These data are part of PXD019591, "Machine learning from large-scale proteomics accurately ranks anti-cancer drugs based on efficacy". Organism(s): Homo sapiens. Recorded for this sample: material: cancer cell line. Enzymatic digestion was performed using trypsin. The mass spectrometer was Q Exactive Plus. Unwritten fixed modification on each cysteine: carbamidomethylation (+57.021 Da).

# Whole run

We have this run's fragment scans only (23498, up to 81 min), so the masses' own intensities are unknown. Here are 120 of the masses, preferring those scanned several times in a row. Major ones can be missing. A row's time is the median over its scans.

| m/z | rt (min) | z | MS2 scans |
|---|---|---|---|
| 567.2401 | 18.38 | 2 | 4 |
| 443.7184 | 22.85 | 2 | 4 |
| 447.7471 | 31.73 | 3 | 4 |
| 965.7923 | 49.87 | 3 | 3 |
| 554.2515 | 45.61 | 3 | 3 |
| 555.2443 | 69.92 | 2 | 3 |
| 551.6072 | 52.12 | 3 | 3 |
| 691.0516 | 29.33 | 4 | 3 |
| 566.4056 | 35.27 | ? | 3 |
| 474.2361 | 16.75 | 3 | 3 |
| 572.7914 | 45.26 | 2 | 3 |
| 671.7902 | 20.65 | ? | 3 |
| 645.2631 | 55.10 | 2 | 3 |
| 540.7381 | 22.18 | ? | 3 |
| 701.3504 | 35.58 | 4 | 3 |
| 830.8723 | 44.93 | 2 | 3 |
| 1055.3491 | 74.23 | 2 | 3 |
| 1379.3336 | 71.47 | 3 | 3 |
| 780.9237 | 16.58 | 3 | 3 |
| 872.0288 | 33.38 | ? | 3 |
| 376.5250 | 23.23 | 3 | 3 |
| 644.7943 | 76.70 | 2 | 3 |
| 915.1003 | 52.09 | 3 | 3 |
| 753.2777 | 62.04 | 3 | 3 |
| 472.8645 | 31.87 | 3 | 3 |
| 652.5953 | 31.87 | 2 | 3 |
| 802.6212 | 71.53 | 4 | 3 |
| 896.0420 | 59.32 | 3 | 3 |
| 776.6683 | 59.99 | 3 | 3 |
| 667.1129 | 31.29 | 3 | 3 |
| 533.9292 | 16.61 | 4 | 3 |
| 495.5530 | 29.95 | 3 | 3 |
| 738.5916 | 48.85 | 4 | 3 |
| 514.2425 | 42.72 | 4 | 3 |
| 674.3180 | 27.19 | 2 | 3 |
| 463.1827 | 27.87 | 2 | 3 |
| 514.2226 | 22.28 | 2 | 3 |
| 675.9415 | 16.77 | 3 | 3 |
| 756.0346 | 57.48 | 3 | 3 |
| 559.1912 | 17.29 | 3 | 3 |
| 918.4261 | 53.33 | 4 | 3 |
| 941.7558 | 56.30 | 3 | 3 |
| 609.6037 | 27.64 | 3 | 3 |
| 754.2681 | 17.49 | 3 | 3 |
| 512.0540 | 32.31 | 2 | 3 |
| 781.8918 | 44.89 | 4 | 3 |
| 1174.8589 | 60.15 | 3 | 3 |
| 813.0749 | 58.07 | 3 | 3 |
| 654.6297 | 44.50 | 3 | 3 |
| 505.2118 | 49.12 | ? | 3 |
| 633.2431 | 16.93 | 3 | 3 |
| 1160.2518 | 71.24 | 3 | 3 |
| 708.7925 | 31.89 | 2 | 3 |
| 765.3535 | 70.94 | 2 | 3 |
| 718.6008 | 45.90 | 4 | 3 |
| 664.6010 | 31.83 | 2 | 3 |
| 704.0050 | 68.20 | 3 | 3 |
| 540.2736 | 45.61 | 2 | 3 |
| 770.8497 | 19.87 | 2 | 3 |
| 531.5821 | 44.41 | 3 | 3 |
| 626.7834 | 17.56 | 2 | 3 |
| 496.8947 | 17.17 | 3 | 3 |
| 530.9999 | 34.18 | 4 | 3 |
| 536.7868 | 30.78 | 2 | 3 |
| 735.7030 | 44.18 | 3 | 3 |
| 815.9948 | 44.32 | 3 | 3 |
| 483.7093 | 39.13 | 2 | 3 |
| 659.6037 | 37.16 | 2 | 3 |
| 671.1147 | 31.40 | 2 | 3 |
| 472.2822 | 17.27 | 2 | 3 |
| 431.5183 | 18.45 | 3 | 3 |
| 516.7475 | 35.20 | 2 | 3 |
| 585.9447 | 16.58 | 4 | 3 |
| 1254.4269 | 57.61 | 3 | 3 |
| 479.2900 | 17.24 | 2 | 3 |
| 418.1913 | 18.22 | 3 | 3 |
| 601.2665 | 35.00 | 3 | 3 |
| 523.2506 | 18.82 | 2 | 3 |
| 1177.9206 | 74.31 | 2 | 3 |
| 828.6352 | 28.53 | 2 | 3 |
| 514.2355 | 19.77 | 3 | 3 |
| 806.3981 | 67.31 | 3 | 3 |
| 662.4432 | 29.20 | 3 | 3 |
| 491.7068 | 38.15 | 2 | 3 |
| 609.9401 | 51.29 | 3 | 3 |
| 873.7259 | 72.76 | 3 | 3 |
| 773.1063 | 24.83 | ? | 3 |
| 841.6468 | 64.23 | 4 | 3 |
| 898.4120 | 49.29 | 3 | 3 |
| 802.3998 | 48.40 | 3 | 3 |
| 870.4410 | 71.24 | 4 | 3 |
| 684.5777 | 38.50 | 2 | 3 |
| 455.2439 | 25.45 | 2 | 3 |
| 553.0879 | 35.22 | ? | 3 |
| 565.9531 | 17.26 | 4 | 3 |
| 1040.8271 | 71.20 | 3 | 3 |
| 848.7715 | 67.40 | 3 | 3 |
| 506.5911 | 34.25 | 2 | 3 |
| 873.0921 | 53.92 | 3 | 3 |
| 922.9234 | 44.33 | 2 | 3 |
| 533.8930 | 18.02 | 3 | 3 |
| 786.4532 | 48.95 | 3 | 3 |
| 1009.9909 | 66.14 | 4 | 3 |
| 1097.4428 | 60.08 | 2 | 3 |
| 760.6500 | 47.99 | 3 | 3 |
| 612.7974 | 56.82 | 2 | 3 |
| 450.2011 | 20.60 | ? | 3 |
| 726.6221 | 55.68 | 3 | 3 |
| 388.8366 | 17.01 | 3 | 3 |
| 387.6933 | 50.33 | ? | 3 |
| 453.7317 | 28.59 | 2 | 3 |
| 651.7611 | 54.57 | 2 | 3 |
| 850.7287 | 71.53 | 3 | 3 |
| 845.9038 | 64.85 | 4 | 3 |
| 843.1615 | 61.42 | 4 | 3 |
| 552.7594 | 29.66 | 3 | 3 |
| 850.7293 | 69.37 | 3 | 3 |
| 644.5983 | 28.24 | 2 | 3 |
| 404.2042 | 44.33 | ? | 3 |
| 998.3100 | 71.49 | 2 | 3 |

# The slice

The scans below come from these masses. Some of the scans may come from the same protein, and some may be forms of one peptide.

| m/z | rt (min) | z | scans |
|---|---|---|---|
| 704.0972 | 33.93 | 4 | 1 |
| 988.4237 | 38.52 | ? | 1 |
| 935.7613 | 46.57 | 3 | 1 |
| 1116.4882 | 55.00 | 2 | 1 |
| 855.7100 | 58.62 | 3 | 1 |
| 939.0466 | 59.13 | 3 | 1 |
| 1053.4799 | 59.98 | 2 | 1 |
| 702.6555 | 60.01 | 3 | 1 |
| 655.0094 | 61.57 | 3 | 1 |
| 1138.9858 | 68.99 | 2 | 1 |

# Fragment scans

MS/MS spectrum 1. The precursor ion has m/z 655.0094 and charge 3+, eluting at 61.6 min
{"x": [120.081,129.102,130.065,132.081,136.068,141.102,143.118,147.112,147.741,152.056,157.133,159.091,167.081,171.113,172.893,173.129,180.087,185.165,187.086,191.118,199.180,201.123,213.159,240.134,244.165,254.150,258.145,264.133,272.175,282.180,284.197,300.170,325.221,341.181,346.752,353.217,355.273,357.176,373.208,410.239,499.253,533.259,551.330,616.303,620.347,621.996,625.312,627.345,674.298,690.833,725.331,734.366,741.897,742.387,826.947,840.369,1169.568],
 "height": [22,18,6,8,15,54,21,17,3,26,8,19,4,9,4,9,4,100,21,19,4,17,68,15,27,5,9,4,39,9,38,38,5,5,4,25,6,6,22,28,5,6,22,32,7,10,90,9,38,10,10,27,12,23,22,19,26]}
Annotated peaks: 147.112 [y1+], 373.208 [y3+], 725.331 [y6+], 690.833 [y12++], 213.159 [b2+], 284.197 [b3+], 129.102 [y1-H2O+], 258.145 [y2-H2O+], 499.253 [y5-H3PO4+], 627.345 [y6-H3PO4+], 742.387 [y7-H3PO4+], 1169.568 [y11-H3PO4+], 741.897 [y14-H3PO4++], 826.947 [y16-H3PO4++], 185.165 [a2+], 357.176 [INE internal]
Matches:
#1 VLAVSLINEALDKGS(ph)PEK (prob. 99%)

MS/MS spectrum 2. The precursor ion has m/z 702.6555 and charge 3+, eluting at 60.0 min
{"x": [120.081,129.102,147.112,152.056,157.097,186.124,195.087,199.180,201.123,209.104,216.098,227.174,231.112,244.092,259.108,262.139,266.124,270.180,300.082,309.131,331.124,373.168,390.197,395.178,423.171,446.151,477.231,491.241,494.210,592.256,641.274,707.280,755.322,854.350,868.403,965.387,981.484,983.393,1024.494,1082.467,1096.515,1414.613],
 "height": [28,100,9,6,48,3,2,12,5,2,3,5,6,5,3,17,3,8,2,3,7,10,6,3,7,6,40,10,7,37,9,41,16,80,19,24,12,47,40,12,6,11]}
Annotated peaks: 147.112 [y1+], 262.139 [y2+], 390.197 [y3+], 477.231 [y4+], 592.256 [y5+], 707.280 [y6+], 854.350 [y7+], 983.393 [y8+], 1082.467 [y9+], 1414.613 [y12+], 157.097 [b1+], 270.180 [b2+], 1024.494 [b9+], 373.168 [y3-NH3+], 965.387 [y8-H2O+], 129.102 [a1+], 195.087 [GH internal], 209.104 [HA internal], 216.098 [SQ internal], 244.092 [QD internal], 266.124 [GHA internal], 309.131 [NGH internal], 331.124 [DSQ internal], 423.171 [NNGH internal], 446.151 [DDSQ internal], 120.081 [Imm-F]
Matches:
#1 (carb)-ILNNGHAFNVEFDDSQDK (prob. 85%)

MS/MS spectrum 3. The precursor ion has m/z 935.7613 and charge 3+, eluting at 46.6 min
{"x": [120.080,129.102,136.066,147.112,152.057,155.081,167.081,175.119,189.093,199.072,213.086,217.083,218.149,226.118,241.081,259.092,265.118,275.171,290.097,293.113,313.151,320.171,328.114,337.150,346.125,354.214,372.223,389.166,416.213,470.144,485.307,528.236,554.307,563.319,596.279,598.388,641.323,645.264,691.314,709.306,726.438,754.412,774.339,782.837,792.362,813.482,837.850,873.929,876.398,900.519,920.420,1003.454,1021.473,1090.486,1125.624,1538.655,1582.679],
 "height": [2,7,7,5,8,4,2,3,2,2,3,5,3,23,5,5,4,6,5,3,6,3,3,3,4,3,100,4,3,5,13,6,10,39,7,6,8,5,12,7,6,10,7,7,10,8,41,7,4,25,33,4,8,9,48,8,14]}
Annotated peaks: 147.112 [y1+], 218.149 [y2+], 275.171 [y3+], 372.223 [y4+], 485.307 [y5+], 598.388 [y6+], 813.482 [y8+], 900.519 [y9+], 1125.624 [y11+], 563.319 [y11++], 320.171 [b2+], 691.314 [b5+], 792.362 [b6+], 920.420 [b7+], 1021.473 [b8+], 129.102 [y1-H2O+], 354.214 [y4-H2O+], 554.307 [y11-H2O++], 1003.454 [b8-H2O+], 1090.486 [b9-H2O+], 1582.679 [b13-H3PO4+], 155.081 [PG internal], 226.118 [PQ internal], 241.081 [EE-H2O internal], 259.092 [EE internal], 313.151 [PQS internal], 416.213 [SSQL internal], 528.236 [PQSSQ internal], 641.323 [PQSSQL internal], 120.080 [Imm-F]
Matches:
#1 YRDQQTQTSFS(ph)EEPQSSQLLPGAK (prob. 50%)
#2 YRDQQTQTS(ph)FSEEPQSSQLLPGAK (prob. 45%)
The doubt is over which residue is modified.

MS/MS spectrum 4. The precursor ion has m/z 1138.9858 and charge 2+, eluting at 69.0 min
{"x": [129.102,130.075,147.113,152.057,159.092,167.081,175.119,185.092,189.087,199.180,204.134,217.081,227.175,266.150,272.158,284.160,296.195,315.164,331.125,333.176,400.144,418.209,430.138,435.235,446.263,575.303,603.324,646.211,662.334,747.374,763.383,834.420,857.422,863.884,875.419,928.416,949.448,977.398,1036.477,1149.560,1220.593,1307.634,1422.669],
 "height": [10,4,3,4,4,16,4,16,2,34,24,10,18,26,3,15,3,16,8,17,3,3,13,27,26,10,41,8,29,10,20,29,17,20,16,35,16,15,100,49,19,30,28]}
Annotated peaks: 147.113 [y1+], 204.134 [y2+], 333.176 [y3+], 446.263 [y4+], 575.303 [y5+], 662.334 [y6+], 763.383 [y7+], 834.420 [y8+], 949.448 [y9+], 1036.477 [y10+], 1149.560 [y11+], 1220.593 [y12+], 1307.634 [y13+], 1422.669 [y14+], 227.175 [b2+], 129.102 [y1-H2O+], 315.164 [y3-H2O+], 296.195 [b3-H2O+], 199.180 [a2+], 189.087 [TS internal], 217.081 [SE internal], 272.158 [SAI internal], 331.125 [SEN internal]
Matches:
#1 IISENS(ph)MDSAISDATSELEGK (prob. 50%)
#2 IIS(ph)ENSMDSAISDATSELEGK (prob. 40%)
The doubt is over which residue is modified.

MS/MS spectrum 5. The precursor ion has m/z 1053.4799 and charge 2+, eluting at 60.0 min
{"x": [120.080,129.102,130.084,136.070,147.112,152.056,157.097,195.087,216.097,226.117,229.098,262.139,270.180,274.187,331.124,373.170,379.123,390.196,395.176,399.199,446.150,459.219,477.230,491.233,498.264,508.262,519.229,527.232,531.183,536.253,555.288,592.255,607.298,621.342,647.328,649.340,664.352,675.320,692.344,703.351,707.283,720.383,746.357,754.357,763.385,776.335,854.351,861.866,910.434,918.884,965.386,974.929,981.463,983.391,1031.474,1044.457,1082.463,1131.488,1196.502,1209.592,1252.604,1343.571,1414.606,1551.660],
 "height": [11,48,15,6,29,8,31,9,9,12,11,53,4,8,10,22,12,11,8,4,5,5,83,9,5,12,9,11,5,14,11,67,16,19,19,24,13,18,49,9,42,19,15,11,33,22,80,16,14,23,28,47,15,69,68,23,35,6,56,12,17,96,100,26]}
Same neutral mass as scan 2, in a different charge state and at about the same time. Recurring here: scan 2's y3+, y4+, y5+, y6+, y7+, y8+, y9+ and y12+.
Annotated peaks: 147.112 [y1+], 262.139 [y2+], 390.196 [y3+], 477.230 [y4+], 592.255 [y5+], 707.283 [y6+], 854.351 [y7+], 983.391 [y8+], 1082.463 [y9+], 1196.502 [y10+], 1343.571 [y11+], 1414.606 [y12+], 1551.660 [y13+], 776.335 [y13++], 861.866 [y15++], 918.884 [y16++], 157.097 [b1+], 270.180 [b2+], 498.264 [b4+], 555.288 [b5+], 692.344 [b6+], 763.385 [b7+], 1252.604 [b11+], 373.170 [y3-NH3+], 459.219 [y4-H2O+], 965.386 [y8-H2O+], 675.320 [b6-NH3+], 746.357 [b7-NH3+], 129.102 [a1+], 664.352 [a6+], 195.087 [GH internal], 216.097 [SQ internal], 331.124 [DSQ internal], 399.199 [LNNG internal], 446.150 [DDSQ internal], 120.080 [Imm-F]
Matches:
#1 (carb)-ILNNGHAFNVEFDDSQDK (prob. 90%)

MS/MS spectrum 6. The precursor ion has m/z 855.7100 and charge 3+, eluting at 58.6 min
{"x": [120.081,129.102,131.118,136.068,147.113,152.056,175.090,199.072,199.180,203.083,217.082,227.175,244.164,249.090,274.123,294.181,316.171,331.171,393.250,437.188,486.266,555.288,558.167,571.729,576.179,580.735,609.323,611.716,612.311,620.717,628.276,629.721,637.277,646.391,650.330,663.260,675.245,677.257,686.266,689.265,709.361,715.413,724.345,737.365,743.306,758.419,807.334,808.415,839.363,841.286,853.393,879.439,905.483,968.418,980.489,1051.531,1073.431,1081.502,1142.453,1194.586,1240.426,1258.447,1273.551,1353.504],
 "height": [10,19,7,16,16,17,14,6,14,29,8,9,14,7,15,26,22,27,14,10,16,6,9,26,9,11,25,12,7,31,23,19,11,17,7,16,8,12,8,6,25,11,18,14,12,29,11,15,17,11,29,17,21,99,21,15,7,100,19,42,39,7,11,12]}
Annotated peaks: 147.113 [y1+], 294.181 [y2+], 393.250 [y3+], 609.323 [y5+], 724.345 [y6+], 853.393 [y7+], 968.418 [y8+], 1081.502 [y9+], 1194.586 [y10+], 331.171 [b3+], 841.286 [b7+], 1258.447 [b12+], 629.721 [b12++], 686.266 [b13++], 129.102 [y1-H2O+], 743.306 [b7-H3PO4+], 1073.431 [b11-H3PO4+], 1240.426 [b12-H2O+], 580.735 [b12-H3PO4++], 620.717 [b12-H2O++], 1273.551 [b13-H3PO4+], 1353.504 [b13-H2O+], 637.277 [b13-H3PO4++], 677.257 [b13-H2O++], 199.072 [SE-H2O internal], 199.180 [LL-CO internal], 217.082 [SE internal], 227.175 [LL internal], 120.081 [Imm-F]
Matches:
#1 SSRPS(ph)MDSEGGSLLLDEDSEVFK (prob. 90%)
#2 SS(ph)RPSMDSEGGSLLLDEDSEVFK (prob. 5%)
The doubt is over which residue is modified.

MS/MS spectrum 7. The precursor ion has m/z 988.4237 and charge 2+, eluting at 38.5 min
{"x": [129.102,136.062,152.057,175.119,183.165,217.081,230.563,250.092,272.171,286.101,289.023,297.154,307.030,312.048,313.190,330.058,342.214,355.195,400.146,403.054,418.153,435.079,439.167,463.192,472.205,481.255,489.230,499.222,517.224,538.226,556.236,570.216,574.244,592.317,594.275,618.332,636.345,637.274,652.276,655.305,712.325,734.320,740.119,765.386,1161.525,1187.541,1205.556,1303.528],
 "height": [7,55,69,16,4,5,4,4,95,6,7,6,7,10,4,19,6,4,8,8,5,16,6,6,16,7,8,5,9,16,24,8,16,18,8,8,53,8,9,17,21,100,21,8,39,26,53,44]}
Annotated peaks: 175.119 [y1+], 272.171 [y2+], 439.167 [y3+], 637.274 [y5+], 734.320 [y6+], 1303.528 [y13+], 652.276 [y13++], 418.153 [b5+], 517.224 [b6+], 574.244 [b7+], 636.345 [y6-H3PO4+], 765.386 [y7-H3PO4+], 1205.556 [y13-H3PO4+], 286.101 [b3-H2O+], 400.146 [b5-H2O+], 556.236 [b7-H2O+], 655.305 [b8-H2O+], 712.325 [b9-H2O+], 489.230 [a6+], 217.081 [SE internal]
Matches:
#1 SSEGGVGVGPGGGDEPPTS(ph)PR (prob. 98%)

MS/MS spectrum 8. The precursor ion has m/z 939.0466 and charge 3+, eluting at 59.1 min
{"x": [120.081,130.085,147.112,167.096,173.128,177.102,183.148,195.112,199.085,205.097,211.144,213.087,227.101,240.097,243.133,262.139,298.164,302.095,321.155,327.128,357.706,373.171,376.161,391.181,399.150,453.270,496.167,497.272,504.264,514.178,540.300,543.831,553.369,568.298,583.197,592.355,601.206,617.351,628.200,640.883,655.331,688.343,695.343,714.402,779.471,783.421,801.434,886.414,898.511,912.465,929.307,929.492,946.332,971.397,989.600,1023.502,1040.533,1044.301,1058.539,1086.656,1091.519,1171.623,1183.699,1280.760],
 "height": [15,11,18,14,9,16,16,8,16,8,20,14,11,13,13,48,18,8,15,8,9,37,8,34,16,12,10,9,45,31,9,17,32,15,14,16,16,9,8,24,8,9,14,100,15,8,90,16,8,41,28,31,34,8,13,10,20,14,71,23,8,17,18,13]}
Annotated peaks: 147.112 [y1+], 262.139 [y2+], 391.181 [y3+], 504.264 [y4+], 617.351 [y5+], 714.402 [y6+], 357.706 [y6++], 801.434 [y7+], 929.492 [y8+], 1058.539 [y9+], 1171.623 [y10+], 886.414 [y16++], 205.097 [b2+], 376.161 [b4+], 1044.301 [b9+], 130.085 [y1-NH3+], 373.171 [y3-H2O+], 783.421 [y7-H2O+], 912.465 [y8-NH3+], 1040.533 [y9-H2O+], 946.332 [b9-H3PO4+], 177.102 [a2+], 183.148 [PL-CO internal], 211.144 [PL internal], 213.087 [PD internal], 227.101 [PE internal], 243.133 [LE internal], 302.095 [DGE internal], 399.150 [EPDG internal], 453.270 [PLLE internal], 514.178 [PDGED internal], 568.298 [PLLED internal], 601.206 [PDGEDS internal], 120.081 [Imm-F]
Matches:
#1 GFNGCDS(ph)PEPDGEDSLEQSPLLEDK (prob. 99%)

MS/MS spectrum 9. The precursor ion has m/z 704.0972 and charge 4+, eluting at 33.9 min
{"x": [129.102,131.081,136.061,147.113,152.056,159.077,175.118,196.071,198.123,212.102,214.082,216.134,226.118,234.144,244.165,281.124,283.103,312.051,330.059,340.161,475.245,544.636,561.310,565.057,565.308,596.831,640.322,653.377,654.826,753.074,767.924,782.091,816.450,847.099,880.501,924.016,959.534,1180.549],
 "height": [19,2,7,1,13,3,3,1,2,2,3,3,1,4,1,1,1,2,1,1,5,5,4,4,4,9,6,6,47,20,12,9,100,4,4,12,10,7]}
Annotated peaks: 175.118 [y1+], 653.377 [y6+], 561.310 [y10++], 596.831 [y11++], 767.924 [y15++], 816.450 [y16++], 544.636 [y16+++], 880.501 [y17++], 924.016 [y18++], 959.534 [y19++], 753.074 [y22+++], 159.077 [b2+], 131.081 [a2+], 198.123 [QP-CO internal], 212.102 [PN internal], 216.134 [SK internal], 226.118 [QP internal], 340.161 [PNQ internal]
Matches:
#1 ASSGSS(ph)PNQASKPGATLASQPRPPVQGR (prob. 55%)
#2 ASSGS(ph)SPNQASKPGATLASQPRPPVQGR (prob. 15%)
#3 ASS(ph)GSSPNQASKPGATLASQPRPPVQGR (prob. 15%)
The doubt is over which residue is modified.

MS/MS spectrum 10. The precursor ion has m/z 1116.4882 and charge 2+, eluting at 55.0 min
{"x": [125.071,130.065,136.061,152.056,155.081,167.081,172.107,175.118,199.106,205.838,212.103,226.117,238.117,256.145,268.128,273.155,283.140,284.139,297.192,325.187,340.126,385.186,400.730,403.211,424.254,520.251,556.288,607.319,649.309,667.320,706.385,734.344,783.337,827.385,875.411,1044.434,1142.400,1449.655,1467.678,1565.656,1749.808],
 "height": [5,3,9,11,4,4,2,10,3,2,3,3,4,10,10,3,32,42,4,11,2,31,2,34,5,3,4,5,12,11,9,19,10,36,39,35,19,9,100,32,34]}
Annotated peaks: 175.118 [y1+], 403.211 [y3+], 1142.400 [y11+], 1565.656 [y16+], 783.337 [y16++], 284.139 [b2+], 385.186 [b3+], 667.320 [b6+], 827.385 [y9-H3PO4+], 1044.434 [y11-H3PO4+], 1467.678 [y16-H3PO4+], 734.344 [y16-H3PO4++], 1749.808 [y19-H3PO4+], 875.411 [y19-H3PO4++], 649.309 [b6-H2O+], 256.145 [a2+], 155.081 [PG internal], 199.106 [TP internal], 212.103 [PGG internal], 226.117 [QP internal], 283.140 [PGQ internal], 325.187 [PGGL internal], 424.254 [PGGLV internal]
Matches:
#1 PWTPGQPGGLVGCPGSGGS(ph)PMR (prob. 75%)
#2 PWTPGQPGGLVGCPGS(ph)GGSPMR (prob. 10%)
The doubt is over which residue is modified.

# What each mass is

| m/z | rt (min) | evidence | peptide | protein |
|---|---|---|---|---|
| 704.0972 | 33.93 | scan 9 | ASSGSS(ph)PNQASKPGATLASQPRPPVQGR (site uncertain) | SYN3 |
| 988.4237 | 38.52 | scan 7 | SSEGGVGVGPGGGDEPPTS(ph)PR | IRS2 |
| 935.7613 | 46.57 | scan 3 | YRDQQTQTSFS(ph)EEPQSSQLLPGAK (site uncertain) | JCAD |
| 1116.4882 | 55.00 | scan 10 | PWTPGQPGGLVGCPGSGGS(ph)PMR (site uncertain) | IRS2 |
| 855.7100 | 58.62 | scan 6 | SSRPS(ph)MDSEGGSLLLDEDSEVFK (site uncertain) | PDLIM2 |
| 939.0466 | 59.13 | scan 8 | GFNGCDS(ph)PEPDGEDSLEQSPLLEDK | MEF2D |
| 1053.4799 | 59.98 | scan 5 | (carb)-ILNNGHAFNVEFDDSQDK | CA2 |
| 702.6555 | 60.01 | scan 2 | (carb)-ILNNGHAFNVEFDDSQDK | CA2 |
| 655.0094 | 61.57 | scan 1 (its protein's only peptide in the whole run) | VLAVSLINEALDKGS(ph)PEK | IQGAP3 (rests on one peptide) |
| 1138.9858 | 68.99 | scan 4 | IISENS(ph)MDSAISDATSELEGK (site uncertain) | SETD2 |

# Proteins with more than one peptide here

- Scans 7 and 10: 2 peptides of Insulin receptor substrate 2 (IRS2, Q9Y4H2). These scans cover residues 1185-1205 and 1219-1240 of its 1338 residues.